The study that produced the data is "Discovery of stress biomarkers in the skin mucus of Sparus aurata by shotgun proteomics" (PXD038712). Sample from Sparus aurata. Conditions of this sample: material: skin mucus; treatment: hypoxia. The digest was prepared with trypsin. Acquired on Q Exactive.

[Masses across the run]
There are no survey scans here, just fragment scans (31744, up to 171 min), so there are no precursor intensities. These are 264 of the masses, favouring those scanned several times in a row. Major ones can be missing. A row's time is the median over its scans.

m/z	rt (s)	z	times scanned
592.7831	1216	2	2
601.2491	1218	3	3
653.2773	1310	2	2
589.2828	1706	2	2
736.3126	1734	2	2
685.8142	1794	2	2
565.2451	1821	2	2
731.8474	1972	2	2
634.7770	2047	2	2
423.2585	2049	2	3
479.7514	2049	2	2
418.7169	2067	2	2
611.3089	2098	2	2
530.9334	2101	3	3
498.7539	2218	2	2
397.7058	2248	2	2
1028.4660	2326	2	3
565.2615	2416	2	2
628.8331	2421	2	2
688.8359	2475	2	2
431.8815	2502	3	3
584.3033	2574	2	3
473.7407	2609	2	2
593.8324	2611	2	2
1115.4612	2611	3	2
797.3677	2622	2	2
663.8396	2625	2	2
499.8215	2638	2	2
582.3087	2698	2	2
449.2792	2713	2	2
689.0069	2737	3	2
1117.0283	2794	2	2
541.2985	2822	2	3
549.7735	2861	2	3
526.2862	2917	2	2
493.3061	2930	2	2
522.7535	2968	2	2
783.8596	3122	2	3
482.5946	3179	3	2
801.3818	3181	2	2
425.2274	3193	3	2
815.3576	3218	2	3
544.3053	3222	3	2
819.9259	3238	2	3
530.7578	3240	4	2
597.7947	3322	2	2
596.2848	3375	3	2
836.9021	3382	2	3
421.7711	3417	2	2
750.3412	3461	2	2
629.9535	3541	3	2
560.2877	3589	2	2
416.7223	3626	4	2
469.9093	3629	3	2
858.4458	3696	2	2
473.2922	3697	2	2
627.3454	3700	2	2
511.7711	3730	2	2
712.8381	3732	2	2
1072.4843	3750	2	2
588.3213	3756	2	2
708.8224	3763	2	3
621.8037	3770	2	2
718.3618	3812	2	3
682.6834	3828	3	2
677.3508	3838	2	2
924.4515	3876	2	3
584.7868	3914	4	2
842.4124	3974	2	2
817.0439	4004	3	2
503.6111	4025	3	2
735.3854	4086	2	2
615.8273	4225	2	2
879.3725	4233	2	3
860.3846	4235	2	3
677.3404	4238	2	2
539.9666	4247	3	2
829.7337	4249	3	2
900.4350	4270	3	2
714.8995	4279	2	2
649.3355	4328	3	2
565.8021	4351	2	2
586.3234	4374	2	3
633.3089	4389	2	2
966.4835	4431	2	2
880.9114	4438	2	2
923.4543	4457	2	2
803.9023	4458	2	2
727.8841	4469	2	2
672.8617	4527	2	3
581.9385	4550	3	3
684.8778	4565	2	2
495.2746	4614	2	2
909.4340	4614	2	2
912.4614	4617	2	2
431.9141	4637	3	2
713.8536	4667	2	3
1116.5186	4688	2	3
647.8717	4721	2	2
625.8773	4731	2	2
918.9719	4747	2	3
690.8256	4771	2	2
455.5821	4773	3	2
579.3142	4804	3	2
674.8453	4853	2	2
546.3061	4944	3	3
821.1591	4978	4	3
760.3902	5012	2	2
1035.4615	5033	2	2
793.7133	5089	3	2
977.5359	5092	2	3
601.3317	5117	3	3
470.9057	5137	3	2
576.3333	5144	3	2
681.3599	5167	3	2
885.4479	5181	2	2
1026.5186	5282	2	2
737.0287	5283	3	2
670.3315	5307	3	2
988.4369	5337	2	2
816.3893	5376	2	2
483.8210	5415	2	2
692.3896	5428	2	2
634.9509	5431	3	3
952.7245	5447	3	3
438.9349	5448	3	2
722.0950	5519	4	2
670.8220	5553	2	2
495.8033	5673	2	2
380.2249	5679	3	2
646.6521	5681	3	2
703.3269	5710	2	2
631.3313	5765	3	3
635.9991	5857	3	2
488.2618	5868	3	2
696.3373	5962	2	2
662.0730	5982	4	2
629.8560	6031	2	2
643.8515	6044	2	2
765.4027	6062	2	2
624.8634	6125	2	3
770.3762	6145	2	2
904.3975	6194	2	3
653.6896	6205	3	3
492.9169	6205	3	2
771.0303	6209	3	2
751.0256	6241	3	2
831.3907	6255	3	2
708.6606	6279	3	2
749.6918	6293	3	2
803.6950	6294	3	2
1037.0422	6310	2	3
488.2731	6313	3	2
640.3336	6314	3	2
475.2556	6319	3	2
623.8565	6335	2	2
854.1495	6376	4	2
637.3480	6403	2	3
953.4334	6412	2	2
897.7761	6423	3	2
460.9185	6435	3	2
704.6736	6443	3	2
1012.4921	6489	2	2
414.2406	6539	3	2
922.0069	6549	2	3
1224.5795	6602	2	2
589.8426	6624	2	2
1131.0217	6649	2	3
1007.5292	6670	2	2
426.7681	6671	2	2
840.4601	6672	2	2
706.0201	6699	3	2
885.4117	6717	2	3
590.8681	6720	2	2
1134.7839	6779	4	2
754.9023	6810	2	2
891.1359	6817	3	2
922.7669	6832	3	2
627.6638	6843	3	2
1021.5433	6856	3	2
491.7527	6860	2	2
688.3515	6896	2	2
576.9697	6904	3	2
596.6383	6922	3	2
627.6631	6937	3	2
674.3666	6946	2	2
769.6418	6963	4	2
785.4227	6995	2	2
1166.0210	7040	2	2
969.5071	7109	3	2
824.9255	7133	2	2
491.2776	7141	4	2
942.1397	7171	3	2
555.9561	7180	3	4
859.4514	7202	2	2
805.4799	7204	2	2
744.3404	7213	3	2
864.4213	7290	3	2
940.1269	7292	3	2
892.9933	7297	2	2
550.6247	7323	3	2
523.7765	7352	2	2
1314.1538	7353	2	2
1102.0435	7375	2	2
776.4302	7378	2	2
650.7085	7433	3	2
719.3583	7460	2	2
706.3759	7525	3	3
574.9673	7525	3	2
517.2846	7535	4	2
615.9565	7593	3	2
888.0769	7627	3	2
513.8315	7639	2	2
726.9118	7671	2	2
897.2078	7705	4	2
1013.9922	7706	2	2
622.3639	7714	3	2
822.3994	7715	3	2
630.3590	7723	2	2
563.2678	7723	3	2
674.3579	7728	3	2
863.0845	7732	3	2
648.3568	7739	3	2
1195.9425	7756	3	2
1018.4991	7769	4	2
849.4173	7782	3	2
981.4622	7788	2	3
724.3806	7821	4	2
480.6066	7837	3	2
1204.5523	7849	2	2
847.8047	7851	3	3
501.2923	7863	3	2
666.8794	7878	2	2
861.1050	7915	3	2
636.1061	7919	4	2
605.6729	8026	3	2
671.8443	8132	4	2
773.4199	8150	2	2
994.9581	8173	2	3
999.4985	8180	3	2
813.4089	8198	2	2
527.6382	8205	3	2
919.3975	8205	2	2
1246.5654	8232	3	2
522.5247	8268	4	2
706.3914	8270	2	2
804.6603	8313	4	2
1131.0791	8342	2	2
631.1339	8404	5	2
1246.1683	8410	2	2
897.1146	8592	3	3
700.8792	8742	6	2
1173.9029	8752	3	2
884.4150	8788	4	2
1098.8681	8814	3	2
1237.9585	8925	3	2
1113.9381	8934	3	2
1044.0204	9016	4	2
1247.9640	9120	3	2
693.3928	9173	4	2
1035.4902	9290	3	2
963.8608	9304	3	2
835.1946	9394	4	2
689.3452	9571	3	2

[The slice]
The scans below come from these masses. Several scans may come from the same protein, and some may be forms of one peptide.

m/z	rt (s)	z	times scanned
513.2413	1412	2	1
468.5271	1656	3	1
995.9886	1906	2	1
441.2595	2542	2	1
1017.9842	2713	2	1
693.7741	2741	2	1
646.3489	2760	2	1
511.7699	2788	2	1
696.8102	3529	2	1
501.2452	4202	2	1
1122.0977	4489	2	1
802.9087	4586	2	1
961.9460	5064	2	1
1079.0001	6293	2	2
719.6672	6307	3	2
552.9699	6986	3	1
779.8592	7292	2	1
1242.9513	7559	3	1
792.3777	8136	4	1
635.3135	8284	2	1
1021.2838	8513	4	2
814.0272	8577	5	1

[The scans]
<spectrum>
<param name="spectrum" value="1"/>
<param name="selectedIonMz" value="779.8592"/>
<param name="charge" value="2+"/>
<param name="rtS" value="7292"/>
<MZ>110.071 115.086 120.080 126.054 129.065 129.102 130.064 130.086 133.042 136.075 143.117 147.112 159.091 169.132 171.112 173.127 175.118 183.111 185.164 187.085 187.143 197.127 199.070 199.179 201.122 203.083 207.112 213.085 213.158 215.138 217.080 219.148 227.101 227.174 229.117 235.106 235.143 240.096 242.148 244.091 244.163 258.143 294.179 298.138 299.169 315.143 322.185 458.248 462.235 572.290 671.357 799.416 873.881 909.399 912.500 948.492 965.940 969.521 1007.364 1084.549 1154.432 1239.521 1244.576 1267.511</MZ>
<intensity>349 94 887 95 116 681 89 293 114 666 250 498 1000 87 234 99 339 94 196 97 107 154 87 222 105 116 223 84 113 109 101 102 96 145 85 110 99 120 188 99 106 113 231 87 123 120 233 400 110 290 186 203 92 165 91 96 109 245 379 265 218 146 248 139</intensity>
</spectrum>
Identified fragments: 175.118 (y1 +R), 458.248 (y3 +PW), 572.290 (y4 +N), 671.357 (y5 +V), 799.416 (y6 +Q), 912.500 (y7 +L), 969.521 (y8 +G), 1084.549 (y9 +D), 1244.576 (y10 +C(cam)), 129.065 (b2 +AG), 315.143 (b3 +W), 299.169 (int(GLQ)), 133.042 (imm C(cam)), 159.091 (imm W)
Shortlist:
1. AGWC(cam)DGLQVNPWR (0.90)

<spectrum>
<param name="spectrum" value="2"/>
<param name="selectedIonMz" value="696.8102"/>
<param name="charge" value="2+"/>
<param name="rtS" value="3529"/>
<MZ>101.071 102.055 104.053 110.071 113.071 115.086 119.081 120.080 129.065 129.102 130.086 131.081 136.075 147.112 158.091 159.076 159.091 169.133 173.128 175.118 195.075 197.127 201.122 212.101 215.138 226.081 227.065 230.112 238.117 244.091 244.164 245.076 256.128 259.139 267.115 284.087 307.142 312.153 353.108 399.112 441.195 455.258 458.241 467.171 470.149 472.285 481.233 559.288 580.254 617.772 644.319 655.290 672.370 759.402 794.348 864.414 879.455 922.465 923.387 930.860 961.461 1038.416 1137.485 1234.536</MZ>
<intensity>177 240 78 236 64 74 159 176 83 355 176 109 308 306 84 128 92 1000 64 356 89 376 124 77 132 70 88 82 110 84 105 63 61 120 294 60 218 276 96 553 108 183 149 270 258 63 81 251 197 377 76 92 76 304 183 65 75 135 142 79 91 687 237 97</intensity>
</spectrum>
Identified fragments: 147.112 (y1 +K), 307.142 (y2 +C(cam)), 467.171 (y3 +C(cam)), 580.254 (y4 +L), 794.348 (y6 +VD), 923.387 (y7 +E), 1038.416 (y8 +D), 1137.485 (y9 +V), 1234.536 (y10 +P), 617.772 (y10++), 159.076 (b2 +GT), 256.128 (b3 +P), 129.102 (y1-H2O), 130.086 (y1-NH3), 238.117 (b3-H2O), 131.081 (a2), 312.153 (int(PVD)), 441.195 (int(PVDE)), 655.290 (int(PVDEVD)), 102.055 (imm E)
Shortlist:
1. GTPVDEVDLC(cam)C(cam)K (0.99)

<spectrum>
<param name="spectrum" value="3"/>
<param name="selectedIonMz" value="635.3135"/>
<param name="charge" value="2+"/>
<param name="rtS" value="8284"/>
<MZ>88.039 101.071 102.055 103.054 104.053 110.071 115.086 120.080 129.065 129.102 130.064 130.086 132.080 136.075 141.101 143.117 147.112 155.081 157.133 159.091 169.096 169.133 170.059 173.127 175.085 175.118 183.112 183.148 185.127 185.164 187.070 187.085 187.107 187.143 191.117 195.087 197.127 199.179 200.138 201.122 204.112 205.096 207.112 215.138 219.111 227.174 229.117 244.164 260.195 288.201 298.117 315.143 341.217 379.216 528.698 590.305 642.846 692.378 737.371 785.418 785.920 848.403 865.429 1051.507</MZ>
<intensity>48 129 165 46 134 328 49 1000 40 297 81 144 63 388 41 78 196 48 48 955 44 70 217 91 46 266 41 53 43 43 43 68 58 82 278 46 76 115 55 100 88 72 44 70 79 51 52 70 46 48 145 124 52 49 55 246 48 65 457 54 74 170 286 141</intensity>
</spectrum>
Identified fragments: 175.118 (y1 +R), 288.201 (y2 +I), 590.305 (y5 +GNM), 737.371 (y6 +F), 865.429 (y7 +Q), 1051.507 (y8 +W), 219.111 (b2 +AF), 848.403 (y7-NH3), 191.117 (a2), 205.096 (int(FG)), 315.143 (int(WQ)), 101.071 (imm Q), 104.053 (imm M), 120.080 (imm F), 159.091 (imm W)
Shortlist:
1. AFWQFGNMIR (0.99)

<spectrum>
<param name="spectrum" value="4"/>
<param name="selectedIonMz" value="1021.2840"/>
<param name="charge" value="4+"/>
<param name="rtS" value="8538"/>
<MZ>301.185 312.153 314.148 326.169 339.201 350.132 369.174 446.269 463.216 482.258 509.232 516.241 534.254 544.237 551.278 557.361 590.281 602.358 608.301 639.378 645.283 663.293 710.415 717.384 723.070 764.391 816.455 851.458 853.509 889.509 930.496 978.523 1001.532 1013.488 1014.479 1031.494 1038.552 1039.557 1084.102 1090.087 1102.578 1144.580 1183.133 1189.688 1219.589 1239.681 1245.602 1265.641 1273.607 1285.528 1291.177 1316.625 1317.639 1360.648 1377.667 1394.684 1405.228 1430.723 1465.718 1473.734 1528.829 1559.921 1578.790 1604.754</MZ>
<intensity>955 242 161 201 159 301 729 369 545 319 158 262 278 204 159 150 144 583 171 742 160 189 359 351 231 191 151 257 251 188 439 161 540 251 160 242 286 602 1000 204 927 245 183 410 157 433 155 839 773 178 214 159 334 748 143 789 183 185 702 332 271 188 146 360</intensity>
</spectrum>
Identified fragments: 301.185 (y3 +PGK), 639.378 (y6 +PQI), 851.458 (y8 +PD), 1189.688 (y11 +PLK), 1559.921 (y15), 1084.102 (y22++), 723.070 (y22+++), 1239.681 (y25++ +PDV), 1273.607 (b11), 1604.754 (b14 +PSF), 1245.602 (a11), 312.153 (int(PDV)), 326.169 (int(PEV)), 339.201 (int(PQI)), 482.258 (int(PEVGV)), 509.232 (int(PAGGPE)), 544.237 (int(PSFPD)), 551.278 (int(PDPQI))
Shortlist:
1. MLPAMDRPM(ox)TLPSFPDVPAGGPEVGVTLPLKPDPQIPGK (0.35)
2. MLPAM(ox)DRPMTLPSFPDVPAGGPEVGVTLPLKPDPQIPGK (0.15)
3. M(ox)LPAMDRPMTLPSFPDVPAGGPEVGVTLPLKPDPQIPGK (0.10)
The peaks do not settle the modification site.

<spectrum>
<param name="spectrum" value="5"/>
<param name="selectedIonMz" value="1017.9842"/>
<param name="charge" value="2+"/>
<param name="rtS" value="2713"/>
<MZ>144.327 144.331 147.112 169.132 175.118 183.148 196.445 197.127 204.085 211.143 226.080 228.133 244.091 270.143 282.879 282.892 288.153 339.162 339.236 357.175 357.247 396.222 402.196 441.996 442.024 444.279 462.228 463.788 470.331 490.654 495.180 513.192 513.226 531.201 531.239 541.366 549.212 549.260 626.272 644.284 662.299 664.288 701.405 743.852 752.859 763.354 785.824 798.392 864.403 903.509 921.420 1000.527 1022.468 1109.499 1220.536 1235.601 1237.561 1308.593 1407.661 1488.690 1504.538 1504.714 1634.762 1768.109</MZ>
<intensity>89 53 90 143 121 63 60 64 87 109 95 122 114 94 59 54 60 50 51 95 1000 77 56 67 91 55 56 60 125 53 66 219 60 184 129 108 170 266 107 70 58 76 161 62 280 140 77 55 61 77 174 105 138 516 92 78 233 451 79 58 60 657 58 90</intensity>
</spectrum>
Identified fragments: 175.118 (y1 +R), 462.228 (y4 +SAE), 549.260 (y5 +S), 664.288 (y6 +D), 763.354 (y7 +V), 864.403 (y8 +T), 921.420 (y9 +G), 1022.468 (y10 +T), 1109.499 (y11 +S), 1237.561 (y12 +Q), 1308.593 (y13 +A), 1407.661 (y14 +V), 1504.714 (y15 +P), 752.859 (y15++), 288.153 (b3 +SSL), 402.196 (b4 +N), 531.239 (b5 +E), 798.392 (b8 +PVA), 1220.536 (y12-NH3), 743.852 (y15-H2O++), 270.143 (b3-H2O), 513.226 (b5-H2O), 169.132 (int(PV-CO)), 197.127 (int(PV)), 226.080 (int(NE-H2O)), 228.133 (int(LN)), 244.091 (int(NE)), 339.162 (int(LNE-H2O)), 357.175 (int(LNE)), 396.222 (int(PVAQ))
Shortlist:
1. SSLNEPVAQSTGTVDSSAER (0.99)

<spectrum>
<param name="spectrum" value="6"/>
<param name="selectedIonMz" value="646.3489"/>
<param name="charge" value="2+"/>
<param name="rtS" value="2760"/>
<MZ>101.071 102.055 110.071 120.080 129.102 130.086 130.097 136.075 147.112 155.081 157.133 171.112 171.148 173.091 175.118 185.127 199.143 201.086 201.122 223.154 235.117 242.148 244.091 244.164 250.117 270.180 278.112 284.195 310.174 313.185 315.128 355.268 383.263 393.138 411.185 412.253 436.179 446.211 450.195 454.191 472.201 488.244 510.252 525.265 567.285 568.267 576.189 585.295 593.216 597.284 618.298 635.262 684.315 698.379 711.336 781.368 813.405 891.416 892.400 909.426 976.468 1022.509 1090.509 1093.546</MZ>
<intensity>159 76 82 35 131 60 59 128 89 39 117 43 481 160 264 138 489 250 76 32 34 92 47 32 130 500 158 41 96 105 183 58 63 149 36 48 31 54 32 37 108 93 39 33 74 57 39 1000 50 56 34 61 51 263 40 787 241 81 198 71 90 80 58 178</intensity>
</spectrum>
Identified fragments: 147.112 (y1 +K), 310.174 (y2 +Y), 510.252 (y4 +AE), 597.284 (y5 +S), 684.315 (y6 +S), 781.368 (y7 +P), 909.426 (y8 +Q), 1022.509 (y9 +L), 1093.546 (y10 +A), 199.143 (b2 +VV), 270.180 (b3 +A), 383.263 (b4 +L), 129.102 (y1-H2O), 130.086 (y1-NH3), 891.416 (y8-H2O), 892.400 (y8-NH3), 446.211 (y8-H2O++), 171.148 (a2), 355.268 (a4), 157.133 (int(AL-CO)), 171.112 (int(VA)), 185.127 (int(AL)), 242.148 (int(LQ)), 284.195 (int(VAL)), 313.185 (int(ALQ)), 412.253 (int(VALQ)), 472.201 (int(PSSAE)), 635.262 (int(PSSAEY)), 101.071 (imm Q), 102.055 (imm E), 136.075 (imm Y)
Shortlist:
1. VVALQPSSAEYK (0.99)
Apparently also in the isolation window: AENYDIPPTDR, 2+, precursor 645.80. Ions: 175.118 (y1), 201.086 (b2), 315.128 (b3), 488.244 (y4), 585.295 (y5), 593.216 (b5), 698.379 (y6), 813.405 (y7), 976.468 (y8), 1090.509 (y9)

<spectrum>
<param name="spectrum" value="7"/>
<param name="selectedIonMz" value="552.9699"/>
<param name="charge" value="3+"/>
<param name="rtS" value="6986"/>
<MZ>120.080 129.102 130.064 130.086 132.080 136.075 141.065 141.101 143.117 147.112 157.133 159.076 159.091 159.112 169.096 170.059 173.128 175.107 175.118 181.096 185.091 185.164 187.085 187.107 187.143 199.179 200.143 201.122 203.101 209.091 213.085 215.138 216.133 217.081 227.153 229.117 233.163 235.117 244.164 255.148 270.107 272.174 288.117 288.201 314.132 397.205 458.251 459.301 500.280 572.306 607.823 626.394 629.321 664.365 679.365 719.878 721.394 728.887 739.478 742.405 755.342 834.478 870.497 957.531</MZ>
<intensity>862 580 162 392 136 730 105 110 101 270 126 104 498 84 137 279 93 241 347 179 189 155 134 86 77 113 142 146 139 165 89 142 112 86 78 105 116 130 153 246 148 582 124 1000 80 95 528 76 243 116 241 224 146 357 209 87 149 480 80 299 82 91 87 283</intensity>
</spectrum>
Identified fragments: 175.118 (y1 +R), 288.201 (y2 +L), 500.280 (y4 +PD), 629.321 (y5 +E), 742.405 (y6 +L), 870.497 (y7 +K), 957.531 (y8 +S), 679.365 (y12++), 458.251 (b8++), 272.174 (a2), 270.107 (int(ASE-H2O)), 288.117 (int(ASE)), 159.091 (imm W)
Shortlist:
1. WIASEISKLEPDLR (0.99)

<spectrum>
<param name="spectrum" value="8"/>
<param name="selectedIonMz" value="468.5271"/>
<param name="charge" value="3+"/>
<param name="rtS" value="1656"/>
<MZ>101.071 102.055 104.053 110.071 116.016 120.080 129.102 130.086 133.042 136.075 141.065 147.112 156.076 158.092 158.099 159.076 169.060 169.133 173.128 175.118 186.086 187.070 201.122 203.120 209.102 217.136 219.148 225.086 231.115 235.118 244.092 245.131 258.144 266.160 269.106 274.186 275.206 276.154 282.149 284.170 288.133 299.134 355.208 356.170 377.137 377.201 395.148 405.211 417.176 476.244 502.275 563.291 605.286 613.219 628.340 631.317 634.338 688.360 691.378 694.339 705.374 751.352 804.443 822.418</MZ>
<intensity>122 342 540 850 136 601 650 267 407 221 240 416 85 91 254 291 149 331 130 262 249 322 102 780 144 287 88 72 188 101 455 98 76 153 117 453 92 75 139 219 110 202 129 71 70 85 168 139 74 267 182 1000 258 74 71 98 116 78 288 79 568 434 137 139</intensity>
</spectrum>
Identified fragments: 147.112 (y1 +K), 284.170 (y2 +H), 355.208 (y3 +A), 502.275 (y4 +F), 631.317 (y5 +E), 395.148 (b3 +C(cam)PH), 613.219 (b5 +MS), 129.102 (y1-H2O), 130.086 (y1-NH3), 266.160 (y2-H2O), 377.137 (b3-H2O), 133.042 (a1), 356.170 (int(FAH)), 102.055 (imm E), 104.053 (imm M), 110.071 (imm H), 120.080 (imm F)
Shortlist:
1. C(cam)PHMSC(cam)EFAHK (0.99)

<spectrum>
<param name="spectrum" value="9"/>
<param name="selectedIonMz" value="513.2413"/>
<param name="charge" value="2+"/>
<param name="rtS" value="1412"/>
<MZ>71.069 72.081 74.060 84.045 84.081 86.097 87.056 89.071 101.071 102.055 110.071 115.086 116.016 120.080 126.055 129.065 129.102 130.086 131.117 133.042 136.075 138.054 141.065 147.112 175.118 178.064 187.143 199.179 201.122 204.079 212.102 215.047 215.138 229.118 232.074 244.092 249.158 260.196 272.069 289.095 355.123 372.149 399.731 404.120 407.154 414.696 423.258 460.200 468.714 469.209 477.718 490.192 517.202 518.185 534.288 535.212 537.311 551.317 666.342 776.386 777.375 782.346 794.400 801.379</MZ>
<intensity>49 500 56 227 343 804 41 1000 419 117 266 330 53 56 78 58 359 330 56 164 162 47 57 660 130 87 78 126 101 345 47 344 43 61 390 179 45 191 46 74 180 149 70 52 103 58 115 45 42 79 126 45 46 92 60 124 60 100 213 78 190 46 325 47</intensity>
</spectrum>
Identified fragments: 147.112 (y1 +K), 260.196 (y2 +I), 423.258 (y3 +Y), 551.317 (y4 +Q), 666.342 (y5 +D), 794.400 (y6 +Q), 477.718 (y7++ +C(cam)), 232.074 (b2 +AC(cam)), 129.102 (y1-H2O), 130.086 (y1-NH3), 534.288 (y4-NH3), 776.386 (y6-H2O), 777.375 (y6-NH3), 468.714 (y7-H2O++), 469.209 (y7-NH3++), 204.079 (a2), 372.149 (int(QDQ)), 404.120 (int(C(cam)QD)), 407.154 (int(DQY)), 535.212 (int(QDQY)), 84.045 (imm Q-NH3), 84.081 (imm K-NH3), 86.097 (imm L/I), 101.071 (imm Q), 133.042 (imm C(cam)), 136.075 (imm Y)
Shortlist:
1. AC(cam)QDQYIK (0.99)

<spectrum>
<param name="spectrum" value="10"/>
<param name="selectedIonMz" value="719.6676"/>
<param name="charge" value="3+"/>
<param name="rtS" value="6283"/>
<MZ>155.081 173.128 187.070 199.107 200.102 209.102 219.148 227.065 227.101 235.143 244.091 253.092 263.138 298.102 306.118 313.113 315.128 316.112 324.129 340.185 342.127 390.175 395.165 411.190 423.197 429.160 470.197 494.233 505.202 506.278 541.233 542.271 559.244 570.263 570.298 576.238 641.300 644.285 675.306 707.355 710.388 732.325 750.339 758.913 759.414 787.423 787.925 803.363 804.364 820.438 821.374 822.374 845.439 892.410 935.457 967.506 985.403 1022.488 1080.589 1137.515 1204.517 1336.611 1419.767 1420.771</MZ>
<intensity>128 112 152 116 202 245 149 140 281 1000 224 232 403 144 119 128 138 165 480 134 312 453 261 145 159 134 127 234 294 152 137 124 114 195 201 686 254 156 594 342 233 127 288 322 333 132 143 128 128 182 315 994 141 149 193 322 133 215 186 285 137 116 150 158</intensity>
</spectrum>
Identified fragments: 390.175 (y3 +HAY), 505.202 (y4 +D), 576.238 (y5 +A), 675.306 (y6 +V), 822.374 (y7 +F), 935.457 (y8 +L), 1022.488 (y9 +S), 1137.515 (y10 +D), 1336.611 (y12 +AQ), 263.138 (b2 +YV), 750.339 (b9), 821.374 (b10 +A), 892.410 (b11 +A), 804.364 (y7-H2O), 732.325 (b9-H2O), 803.363 (b10-H2O), 1204.517 (b14-H2O), 235.143 (a2), 187.070 (int(AD)), 200.102 (int(AQ)), 209.102 (int(HA)), 244.091 (int(QD)), 253.092 (int(DH)), 315.128 (int(AQD)), 324.129 (int(ADH)), 395.165 (int(ADHA)), 423.197 (int(VADH))
Shortlist:
1. YVSSGAGGAAAQDSLFVADHAY (0.99)

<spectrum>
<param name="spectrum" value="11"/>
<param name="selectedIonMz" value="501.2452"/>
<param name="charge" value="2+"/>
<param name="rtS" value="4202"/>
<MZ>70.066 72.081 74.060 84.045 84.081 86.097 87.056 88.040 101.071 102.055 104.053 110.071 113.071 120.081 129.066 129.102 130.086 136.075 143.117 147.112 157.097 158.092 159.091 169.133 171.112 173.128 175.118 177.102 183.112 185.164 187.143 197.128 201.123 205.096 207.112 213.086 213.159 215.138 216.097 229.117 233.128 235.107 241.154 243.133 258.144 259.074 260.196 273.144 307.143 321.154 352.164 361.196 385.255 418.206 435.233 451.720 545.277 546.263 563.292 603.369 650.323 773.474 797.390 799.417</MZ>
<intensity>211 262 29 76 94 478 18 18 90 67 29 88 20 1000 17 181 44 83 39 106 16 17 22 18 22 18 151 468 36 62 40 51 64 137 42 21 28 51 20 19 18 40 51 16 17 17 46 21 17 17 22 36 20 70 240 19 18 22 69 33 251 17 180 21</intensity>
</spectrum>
Identified fragments: 175.118 (y1 +R), 435.233 (y3 +PY), 563.292 (y4 +Q), 650.323 (y5 +S), 797.390 (y6 +F), 205.096 (b2 +GF), 352.164 (b3 +F), 158.092 (y1-NH3), 321.154 (y2-NH3), 418.206 (y3-NH3), 545.277 (y4-H2O), 546.263 (y4-NH3), 177.102 (a2), 207.112 (int(FS-CO)), 216.097 (int(SQ)), 235.107 (int(FS)), 70.066 (imm P), 84.045 (imm Q-NH3), 101.071 (imm Q), 120.081 (imm F), 136.075 (imm Y)
Shortlist:
1. GFFSQPYR (0.99)

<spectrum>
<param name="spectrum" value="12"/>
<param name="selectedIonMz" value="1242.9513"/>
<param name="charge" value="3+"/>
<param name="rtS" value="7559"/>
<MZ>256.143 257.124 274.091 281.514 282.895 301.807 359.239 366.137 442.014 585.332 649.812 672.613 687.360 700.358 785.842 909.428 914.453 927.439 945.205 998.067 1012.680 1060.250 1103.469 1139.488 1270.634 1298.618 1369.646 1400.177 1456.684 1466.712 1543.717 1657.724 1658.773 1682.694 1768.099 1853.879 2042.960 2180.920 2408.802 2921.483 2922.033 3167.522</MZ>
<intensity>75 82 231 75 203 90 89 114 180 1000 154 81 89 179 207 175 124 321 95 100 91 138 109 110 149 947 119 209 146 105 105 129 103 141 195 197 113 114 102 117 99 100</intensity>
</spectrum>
Identified fragments: 359.239 (y3 +LAR), 585.332 (y5 +PE), 700.358 (y6 +D), 914.453 (y8 +DV), 1298.618 (y12), 649.812 (y12++), 1369.646 (y13 +A), 1456.684 (y14 +S), 1543.717 (y15 +S), 1853.879 (y18 +PVN), 1400.177 (y27++), 927.439 (b10), 909.428 (b10-H2O)
Shortlist:
1. ADPTPVTSSAPPVSTLYTSPVNSSAPSAEDVDPELAR isolated at M+1 (0.90)

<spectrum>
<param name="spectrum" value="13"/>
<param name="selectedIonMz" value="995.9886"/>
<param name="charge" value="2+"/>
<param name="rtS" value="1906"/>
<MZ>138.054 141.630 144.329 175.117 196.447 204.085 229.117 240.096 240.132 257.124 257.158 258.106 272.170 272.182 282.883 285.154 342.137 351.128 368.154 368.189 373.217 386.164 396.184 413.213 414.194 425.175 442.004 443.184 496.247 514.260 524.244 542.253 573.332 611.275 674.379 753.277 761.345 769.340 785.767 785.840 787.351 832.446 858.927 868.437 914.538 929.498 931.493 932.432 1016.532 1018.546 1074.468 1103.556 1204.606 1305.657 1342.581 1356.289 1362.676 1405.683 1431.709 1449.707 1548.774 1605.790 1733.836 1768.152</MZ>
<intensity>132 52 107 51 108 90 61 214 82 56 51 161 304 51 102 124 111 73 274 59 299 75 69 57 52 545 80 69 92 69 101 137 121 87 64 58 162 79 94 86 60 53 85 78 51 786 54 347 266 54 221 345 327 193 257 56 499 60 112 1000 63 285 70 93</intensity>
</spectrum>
Identified fragments: 175.117 (y1 +R), 272.170 (y2 +P), 373.217 (y3 +T), 573.332 (y5 +TV), 674.379 (y6 +T), 832.446 (y8 +GT), 929.498 (y9 +P), 1016.532 (y10 +S), 1103.556 (y11 +S), 1204.606 (y12 +T), 1305.657 (y13 +T), 1362.676 (y14 +G), 1449.707 (y15 +S), 1548.774 (y16 +V), 1605.790 (y17 +G), 258.106 (b2 +EQ), 386.164 (b3 +Q), 443.184 (b4 +G), 542.253 (b5 +V), 787.351 (b8 +SGT), 1431.709 (y15-H2O), 240.096 (b2-H2O), 368.154 (b3-H2O), 425.175 (b4-H2O), 524.244 (b5-H2O), 611.275 (b6-H2O), 769.340 (b8-H2O), 514.260 (a5), 257.124 (int(QQ)), 285.154 (int(QGV)), 413.213 (int(QQGV))
Shortlist:
1. EQQGVSGTTSSPGTTTVTPR (0.99)

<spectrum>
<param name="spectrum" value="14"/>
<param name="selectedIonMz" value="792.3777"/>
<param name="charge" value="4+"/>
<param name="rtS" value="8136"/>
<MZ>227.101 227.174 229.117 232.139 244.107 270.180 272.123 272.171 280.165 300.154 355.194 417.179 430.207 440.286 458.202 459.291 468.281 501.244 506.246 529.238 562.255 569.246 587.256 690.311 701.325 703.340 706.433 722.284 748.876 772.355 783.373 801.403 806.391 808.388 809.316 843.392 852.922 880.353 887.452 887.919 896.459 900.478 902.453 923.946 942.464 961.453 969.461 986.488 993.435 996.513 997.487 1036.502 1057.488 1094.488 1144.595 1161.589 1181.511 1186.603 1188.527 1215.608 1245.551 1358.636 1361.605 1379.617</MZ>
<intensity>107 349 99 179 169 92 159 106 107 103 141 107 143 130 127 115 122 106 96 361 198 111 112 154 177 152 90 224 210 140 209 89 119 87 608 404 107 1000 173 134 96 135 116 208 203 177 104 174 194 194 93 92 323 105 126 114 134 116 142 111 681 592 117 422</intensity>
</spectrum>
Identified fragments: 459.291 (y4), 1161.589 (y11), 748.876 (y14++ +PTH), 806.391 (y15++ +D), 887.919 (y16++ +Y), 961.453 (y17++ +F), 587.256 (b5), 783.373 (b7 +PV), 896.459 (b8 +L), 506.246 (b9++ +D), 569.246 (b5-H2O), 993.435 (b17-NH3++)
Shortlist:
1. YQHSAPVLDC(cam)AFYDPTHSWSGGLDAQLK isolated at M+3 (0.90)

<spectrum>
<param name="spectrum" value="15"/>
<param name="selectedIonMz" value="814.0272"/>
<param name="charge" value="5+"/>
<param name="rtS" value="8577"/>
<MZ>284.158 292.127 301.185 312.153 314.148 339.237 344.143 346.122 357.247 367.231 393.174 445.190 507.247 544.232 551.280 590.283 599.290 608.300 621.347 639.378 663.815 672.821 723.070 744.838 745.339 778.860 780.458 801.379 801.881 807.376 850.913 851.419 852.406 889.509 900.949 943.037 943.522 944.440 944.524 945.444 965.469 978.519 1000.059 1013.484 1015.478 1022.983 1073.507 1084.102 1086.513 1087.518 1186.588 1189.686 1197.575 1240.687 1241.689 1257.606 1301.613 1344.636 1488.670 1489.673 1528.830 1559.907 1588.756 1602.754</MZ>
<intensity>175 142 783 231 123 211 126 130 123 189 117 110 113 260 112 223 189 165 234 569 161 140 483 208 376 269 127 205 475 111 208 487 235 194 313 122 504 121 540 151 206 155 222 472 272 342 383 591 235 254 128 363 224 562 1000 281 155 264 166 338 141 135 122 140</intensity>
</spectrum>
Identified fragments: 301.185 (y3 +PGK), 639.378 (y6 +PQI), 1189.686 (y11), 1559.907 (y15), 780.458 (y15++), 943.037 (y18++ +PEV), 1000.059 (y20++ +GG), 1084.102 (y22++ +PA), 723.070 (y22+++), 1257.606 (b11), 1588.756 (b14 +PSF), 284.158 (y3-NH3), 312.153 (int(PDV)), 339.237 (int(PLK)), 551.280 (int(PDPQI))
Shortlist:
1. MLPAMDRPMTLPSFPDVPAGGPEVGVTLPLKPDPQIPGK (0.55)

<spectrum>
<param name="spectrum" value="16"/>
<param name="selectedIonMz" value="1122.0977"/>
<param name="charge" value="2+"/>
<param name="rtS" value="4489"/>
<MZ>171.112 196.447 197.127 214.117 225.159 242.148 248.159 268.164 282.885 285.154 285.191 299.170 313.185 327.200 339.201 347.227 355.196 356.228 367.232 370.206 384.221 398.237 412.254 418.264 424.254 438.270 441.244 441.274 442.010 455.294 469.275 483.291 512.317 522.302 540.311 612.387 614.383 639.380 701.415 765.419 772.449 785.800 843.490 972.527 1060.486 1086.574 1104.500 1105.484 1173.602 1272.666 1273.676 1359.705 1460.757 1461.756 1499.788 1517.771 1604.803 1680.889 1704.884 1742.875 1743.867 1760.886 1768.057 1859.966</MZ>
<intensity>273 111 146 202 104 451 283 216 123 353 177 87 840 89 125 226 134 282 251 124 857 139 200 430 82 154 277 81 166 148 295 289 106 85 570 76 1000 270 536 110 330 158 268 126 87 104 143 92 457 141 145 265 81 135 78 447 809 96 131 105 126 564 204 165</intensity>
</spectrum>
Identified fragments: 248.159 (y2 +TK), 347.227 (y3 +V), 418.264 (y4 +A), 614.383 (y6 +PV), 701.415 (y7 +S), 772.449 (y8 +A), 843.490 (y9 +A), 972.527 (y10 +E), 1086.574 (y11 +N), 1173.602 (y12 +S), 1272.666 (y13 +V), 1359.705 (y14 +S), 1460.757 (y15 +T), 1517.771 (y16 +G), 1604.803 (y17 +S), 1760.886 (y19 +GV), 1859.966 (y20 +V), 171.112 (b2 +AV), 242.148 (b3 +A), 313.185 (b4 +A), 384.221 (b5 +A), 483.291 (b6 +V), 540.311 (b7 +G), 639.380 (b8 +V), 1742.875 (y19-H2O), 1743.867 (y19-NH3), 522.302 (b7-H2O), 765.419 (b10-H2O), 285.191 (a4), 356.228 (a5), 455.294 (a6), 512.317 (a7), 197.127 (int(PV)), 214.117 (int(AAA)), 268.164 (int(PVA)), 299.170 (int(AAVG)), 327.200 (int(AVGV)), 355.196 (int(ASPV)), 367.232 (int(PVAV)), 1273.676 (y13 M+1), 1461.756 (y15 M+1)
Shortlist:
1. AVAAAVGVSGTSVSNEAASPVAVTK (0.99)

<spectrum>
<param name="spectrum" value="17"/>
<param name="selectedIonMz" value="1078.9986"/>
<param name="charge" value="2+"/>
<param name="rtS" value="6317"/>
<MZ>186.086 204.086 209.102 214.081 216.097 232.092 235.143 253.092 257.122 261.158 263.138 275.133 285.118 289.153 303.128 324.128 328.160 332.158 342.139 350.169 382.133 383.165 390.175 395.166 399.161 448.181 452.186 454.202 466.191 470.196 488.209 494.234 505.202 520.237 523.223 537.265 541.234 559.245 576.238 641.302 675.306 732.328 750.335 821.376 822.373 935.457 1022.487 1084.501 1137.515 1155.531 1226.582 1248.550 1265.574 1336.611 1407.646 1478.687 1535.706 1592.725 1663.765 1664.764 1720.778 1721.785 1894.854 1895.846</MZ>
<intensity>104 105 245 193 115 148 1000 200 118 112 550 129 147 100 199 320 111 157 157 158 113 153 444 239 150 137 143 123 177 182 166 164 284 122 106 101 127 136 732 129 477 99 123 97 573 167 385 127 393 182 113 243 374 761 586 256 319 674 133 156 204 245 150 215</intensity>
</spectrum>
Same neutral mass as scan 10, at another charge. Shared peaks include scan 10's y4, y5, y6, y7, y8, y9, y10 and y12.
Identified fragments: 390.175 (y3 +HAY), 505.202 (y4 +D), 576.238 (y5 +A), 675.306 (y6 +V), 822.373 (y7 +F), 935.457 (y8 +L), 1022.487 (y9 +S), 1137.515 (y10 +D), 1265.574 (y11 +Q), 1336.611 (y12 +A), 1407.646 (y13 +A), 1478.687 (y14 +A), 1535.706 (y15 +G), 1592.725 (y16 +G), 1663.765 (y17 +A), 1720.778 (y18 +G), 1894.854 (y20 +SS), 263.138 (b2 +YV), 350.169 (b3 +S), 750.335 (b9), 821.376 (b10 +A), 1248.550 (y11-NH3), 332.158 (b3-H2O), 732.328 (b9-H2O), 235.143 (a2), 186.086 (int(GAG)), 209.102 (int(HA)), 214.081 (int(SSG-H2O)), 216.097 (int(SGA)), 232.092 (int(SSG)), 253.092 (int(DH)), 257.122 (int(AGGA)), 261.158 (int(LF)), 303.128 (int(SSGA)), 324.128 (int(ADH)), 395.166 (int(ADHA)), 1664.764 (y17 M+1), 1721.785 (y18 M+1), 1895.846 (y20 M+1)
Shortlist:
1. YVSSGAGGAAAQDSLFVADHAY (0.99)

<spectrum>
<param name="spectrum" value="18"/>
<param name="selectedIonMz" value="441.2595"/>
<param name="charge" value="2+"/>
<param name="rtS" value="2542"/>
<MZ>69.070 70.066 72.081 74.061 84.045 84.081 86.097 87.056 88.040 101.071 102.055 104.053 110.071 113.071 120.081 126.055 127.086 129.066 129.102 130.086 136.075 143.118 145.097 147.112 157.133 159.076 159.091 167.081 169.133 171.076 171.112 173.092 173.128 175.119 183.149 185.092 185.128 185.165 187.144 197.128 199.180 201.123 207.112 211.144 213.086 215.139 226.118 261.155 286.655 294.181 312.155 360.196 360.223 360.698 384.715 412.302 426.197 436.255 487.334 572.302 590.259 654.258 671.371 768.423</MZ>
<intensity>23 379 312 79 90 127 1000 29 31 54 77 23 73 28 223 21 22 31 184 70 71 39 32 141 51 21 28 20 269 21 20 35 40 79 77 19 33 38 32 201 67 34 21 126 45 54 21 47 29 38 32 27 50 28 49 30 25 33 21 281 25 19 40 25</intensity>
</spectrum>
Identified fragments: 147.112 (y1 +K), 261.155 (y2 +N), 360.223 (y3 +V), 572.302 (y5 +PD), 286.655 (y5++), 671.371 (y6 +V), 768.423 (y7 +P), 384.715 (y7++), 211.144 (b2 +LP), 129.102 (y1-H2O), 130.086 (y1-NH3), 183.149 (a2), 169.133 (int(PV-CO)), 185.092 (int(PD-CO)), 197.128 (int(PV)), 213.086 (int(PD)), 294.181 (int(PVP)), 312.155 (int(VPD)), 426.197 (int(PDVN)), 70.066 (imm P), 72.081 (imm V), 84.081 (imm K-NH3), 86.097 (imm L/I), 87.056 (imm N), 88.040 (imm D)
Shortlist:
1. LPVPDVNK (0.99)

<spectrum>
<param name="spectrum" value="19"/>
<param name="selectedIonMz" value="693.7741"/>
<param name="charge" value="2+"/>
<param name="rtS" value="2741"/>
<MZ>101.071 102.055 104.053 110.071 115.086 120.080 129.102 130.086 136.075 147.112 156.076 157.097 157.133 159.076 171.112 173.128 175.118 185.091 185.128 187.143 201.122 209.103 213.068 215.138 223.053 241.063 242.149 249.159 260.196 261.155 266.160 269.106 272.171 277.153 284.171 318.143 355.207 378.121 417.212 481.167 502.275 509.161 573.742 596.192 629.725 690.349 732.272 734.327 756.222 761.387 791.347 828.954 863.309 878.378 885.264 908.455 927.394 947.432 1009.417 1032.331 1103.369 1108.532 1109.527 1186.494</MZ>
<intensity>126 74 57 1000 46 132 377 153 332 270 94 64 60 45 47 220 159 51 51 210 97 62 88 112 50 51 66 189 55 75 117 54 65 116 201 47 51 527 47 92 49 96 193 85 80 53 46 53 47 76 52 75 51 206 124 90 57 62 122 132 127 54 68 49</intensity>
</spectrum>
Compared with scan 8, the neutral mass is about 17.03 Da lighter. The peaks in common include that scan's y1, y2, y3 and y4. Shifted by that mass: that scan's b3 to 378.121, b5 to 596.192.
Identified fragments: 147.112 (y1 +K), 284.171 (y2 +H), 355.207 (y3 +A), 502.275 (y4 +F), 791.347 (y6 +C(cam)E), 878.378 (y7 +S), 1009.417 (y8 +M), 573.742 (y9++ +H), 241.063 (b2 +C(pyrocam)P), 378.121 (b3 +H), 509.161 (b4 +M), 596.192 (b5 +S), 756.222 (b6 +C(cam)), 885.264 (b7 +E), 1032.331 (b8 +F), 1103.369 (b9 +A), 129.102 (y1-H2O), 130.086 (y1-NH3), 266.160 (y2-H2O), 223.053 (b2-H2O), 213.068 (a2), 481.167 (a4), 209.103 (int(AH)), 269.106 (int(HM)), 102.055 (imm E), 104.053 (imm M), 110.071 (imm H), 120.080 (imm F)
Shortlist:
1. C(pyrocam)PHMSC(cam)EFAHK (0.75)

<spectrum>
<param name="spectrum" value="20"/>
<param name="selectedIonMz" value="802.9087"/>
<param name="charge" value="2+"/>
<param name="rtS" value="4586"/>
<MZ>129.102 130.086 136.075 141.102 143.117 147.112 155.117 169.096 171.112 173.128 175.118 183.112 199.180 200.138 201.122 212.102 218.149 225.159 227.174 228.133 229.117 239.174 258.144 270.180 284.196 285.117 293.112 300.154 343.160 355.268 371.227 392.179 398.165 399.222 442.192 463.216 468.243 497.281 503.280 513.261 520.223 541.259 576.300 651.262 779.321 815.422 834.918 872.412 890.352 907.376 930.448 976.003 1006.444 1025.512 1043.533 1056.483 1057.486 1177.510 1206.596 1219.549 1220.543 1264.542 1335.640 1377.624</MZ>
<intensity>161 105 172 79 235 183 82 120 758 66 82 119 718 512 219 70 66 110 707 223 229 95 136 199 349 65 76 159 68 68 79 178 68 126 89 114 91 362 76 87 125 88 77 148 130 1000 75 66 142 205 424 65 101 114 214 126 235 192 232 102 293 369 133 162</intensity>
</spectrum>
Identified fragments: 147.112 (y1 +K), 503.280 (y4 +EVQ), 815.422 (y7 +PSQ), 930.448 (y8 +D), 1043.533 (y9 +L), 1206.596 (y10 +Y), 1335.640 (y11 +E), 171.112 (b2 +VA), 270.180 (b3 +V), 399.222 (b4 +E), 129.102 (y1-H2O), 130.086 (y1-NH3), 258.144 (y2-NH3), 1025.512 (y9-H2O), 513.261 (y9-H2O++), 143.117 (a2), 371.227 (a4), 300.154 (int(AVE)), 392.179 (int(VEY)), 442.192 (int(PSQE)), 463.216 (int(AVEY)), 541.259 (int(PSQEV)), 136.075 (imm Y)
Shortlist:
1. VAVEYLDPSQEVQK (0.99)

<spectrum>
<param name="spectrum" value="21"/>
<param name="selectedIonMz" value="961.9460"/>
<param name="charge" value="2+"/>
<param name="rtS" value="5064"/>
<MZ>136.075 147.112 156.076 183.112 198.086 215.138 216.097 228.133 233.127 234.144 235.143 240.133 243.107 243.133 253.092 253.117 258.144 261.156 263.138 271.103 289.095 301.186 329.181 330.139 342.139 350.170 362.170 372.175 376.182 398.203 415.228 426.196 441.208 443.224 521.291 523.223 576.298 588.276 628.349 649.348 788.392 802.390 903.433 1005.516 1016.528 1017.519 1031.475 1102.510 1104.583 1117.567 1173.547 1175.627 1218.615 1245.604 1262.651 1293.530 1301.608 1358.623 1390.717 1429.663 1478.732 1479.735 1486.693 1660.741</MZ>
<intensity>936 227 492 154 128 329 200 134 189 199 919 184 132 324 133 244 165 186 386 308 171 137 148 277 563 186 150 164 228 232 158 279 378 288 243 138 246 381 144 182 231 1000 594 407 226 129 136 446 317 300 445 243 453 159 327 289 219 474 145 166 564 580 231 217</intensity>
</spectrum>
Compared with scan 10, this peptide measures about 234.10 Da lighter. Shared peaks include scan 10's b2. Shifted by that mass: that scan's y3 to 156.076 (y1 here), y4 to 271.103 (y2 here), y5 to 342.139 (y3 here), y6 to 441.208 (y4 here), y7 to 588.276 (y5 here).
Identified fragments: 156.076 (y1 +H), 271.103 (y2 +D), 342.139 (y3 +A), 441.208 (y4 +V), 588.276 (y5 +F), 788.392 (y7 +SL), 1031.475 (y9 +QD), 1102.510 (y10 +A), 1173.547 (y11 +A), 1301.608 (y13 +GA), 1358.623 (y14 +G), 1429.663 (y15 +A), 1486.693 (y16 +G), 1660.741 (y18 +SS), 263.138 (b2 +YV), 350.170 (b3 +S), 253.092 (y2-H2O), 235.143 (a2), 198.086 (int(SGA-H2O)), 216.097 (int(SGA)), 243.107 (int(GAGG)), 136.075 (imm Y)
Shortlist:
1. YVSSGAGGAAAQDSLFVADH (0.99)

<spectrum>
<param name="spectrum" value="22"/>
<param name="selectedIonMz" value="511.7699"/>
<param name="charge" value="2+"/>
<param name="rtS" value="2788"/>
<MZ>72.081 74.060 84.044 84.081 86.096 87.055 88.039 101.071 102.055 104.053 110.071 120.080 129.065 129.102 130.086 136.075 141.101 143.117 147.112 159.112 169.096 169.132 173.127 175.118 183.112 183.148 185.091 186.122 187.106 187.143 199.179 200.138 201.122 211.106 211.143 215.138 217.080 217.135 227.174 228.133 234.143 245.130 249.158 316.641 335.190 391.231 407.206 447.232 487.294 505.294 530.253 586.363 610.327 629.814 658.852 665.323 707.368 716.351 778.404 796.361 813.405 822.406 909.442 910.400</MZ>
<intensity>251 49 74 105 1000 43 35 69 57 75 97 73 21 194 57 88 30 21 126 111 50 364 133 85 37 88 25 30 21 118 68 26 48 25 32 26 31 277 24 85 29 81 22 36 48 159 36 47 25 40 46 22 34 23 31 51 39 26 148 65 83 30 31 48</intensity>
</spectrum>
Identified fragments: 147.112 (y1 +K), 391.231 (y3 +PF), 707.368 (y6 +STQ), 778.404 (y7 +A), 909.442 (y8 +M), 245.130 (b2 +LM), 129.102 (y1-H2O), 130.086 (y1-NH3), 217.135 (a2), 74.060 (imm T), 84.044 (imm Q-NH3), 84.081 (imm K-NH3), 86.096 (imm L/I), 101.071 (imm Q), 104.053 (imm M), 120.080 (imm F)
Shortlist:
1. LMASTQPFK (0.99)
Apparently also in the isolation window: INMC(cam)GLTSK, 2+, precursor 512.25. Ions: 228.133 (b2), 234.143 (y2), 335.190 (y3), 505.294 (y5), 665.323 (y6), 796.361 (y7), 910.400 (y8)

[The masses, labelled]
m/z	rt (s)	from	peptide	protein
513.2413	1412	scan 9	AC(cam)QDQYIK	ALDOA
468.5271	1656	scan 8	C(cam)PHMSC(cam)EFAHK	Fetuin B (A0A671VS13)
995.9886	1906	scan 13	EQQGVSGTTSSPGTTTVTPR	Poly [ADP-ribose] polymerase (A0A671W2U7)
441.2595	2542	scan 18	LPVPDVNK	FNTB
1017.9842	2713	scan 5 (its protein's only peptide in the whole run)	SSLNEPVAQSTGTVDSSAER	PSTPIP1 (rests on one peptide)
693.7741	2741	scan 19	C(pyrocam)PHMSC(cam)EFAHK (uncertain)	Fetuin B (A0A671VS13), if the peptide is right
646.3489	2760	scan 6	VVALQPSSAEYK	Poly [ADP-ribose] polymerase (A0A671W2U7)
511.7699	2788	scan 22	LMASTQPFK	PARN
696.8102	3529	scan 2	GTPVDEVDLC(cam)C(cam)K	Phospholipase A2 (A0A671U7E5)
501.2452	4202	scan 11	GFFSQPYR	Phospholipase A2 (A0A671U7E5)
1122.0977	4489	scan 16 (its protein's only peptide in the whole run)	AVAAAVGVSGTSVSNEAASPVAVTK	SP1 (rests on one peptide)
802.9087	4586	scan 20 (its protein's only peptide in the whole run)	VAVEYLDPSQEVQK	BUB3 (rests on one peptide)
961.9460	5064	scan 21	YVSSGAGGAAAQDSLFVADH	ALDOA
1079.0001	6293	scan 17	YVSSGAGGAAAQDSLFVADHAY	ALDOA
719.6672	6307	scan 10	YVSSGAGGAAAQDSLFVADHAY	ALDOA
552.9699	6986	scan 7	WIASEISKLEPDLR	prxl2b
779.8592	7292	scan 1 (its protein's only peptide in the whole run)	AGWC(cam)DGLQVNPWR	Si:dkey-256h2.1 (A0A671WRH1) (rests on one peptide)
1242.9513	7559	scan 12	ADPTPVTSSAPPVSTLYTSPVNSSAPSAEDVDPELAR isolated at M+1	HGS
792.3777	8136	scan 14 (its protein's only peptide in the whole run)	YQHSAPVLDC(cam)AFYDPTHSWSGGLDAQLK isolated at M+3	BUB3 (rests on one peptide)
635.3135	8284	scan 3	AFWQFGNMIR	Phospholipase A2 (A0A671U7E5)
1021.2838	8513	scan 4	MLPAMDRPM(ox)TLPSFPDVPAGGPEVGVTLPLKPDPQIPGK (only a guess)	Fetuin B (A0A671VS13), if the peptide is right
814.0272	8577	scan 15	MLPAMDRPMTLPSFPDVPAGGPEVGVTLPLKPDPQIPGK (uncertain)	Fetuin B (A0A671VS13), if the peptide is right

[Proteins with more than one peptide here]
- Scans 2, 3 and 11: 3 peptides of Phospholipase A2 (A0A671U7E5). These scans cover residues 55-64, 88-99 and 116-123 of its 172 residues.
- Scans 6 and 13: 2 peptides of Poly [ADP-ribose] polymerase (LOC115590463, A0A671W2U7). These scans cover residues 393-412 and 1037-1048 of its 1261 residues.
- Scans 9, 10, 17 and 21: 3 peptides of Fructose-bisphosphate aldolase (ALDOA, A0A671VEZ0). These scans cover residues 323-330 and 343-364 of its 364 residues.
- Scans 14 and 20: 2 peptides of Mitotic checkpoint protein BUB3 (BUB3, A0A671Y7E4). These scans cover residues 53-80 and 203-216 of its 326 residues.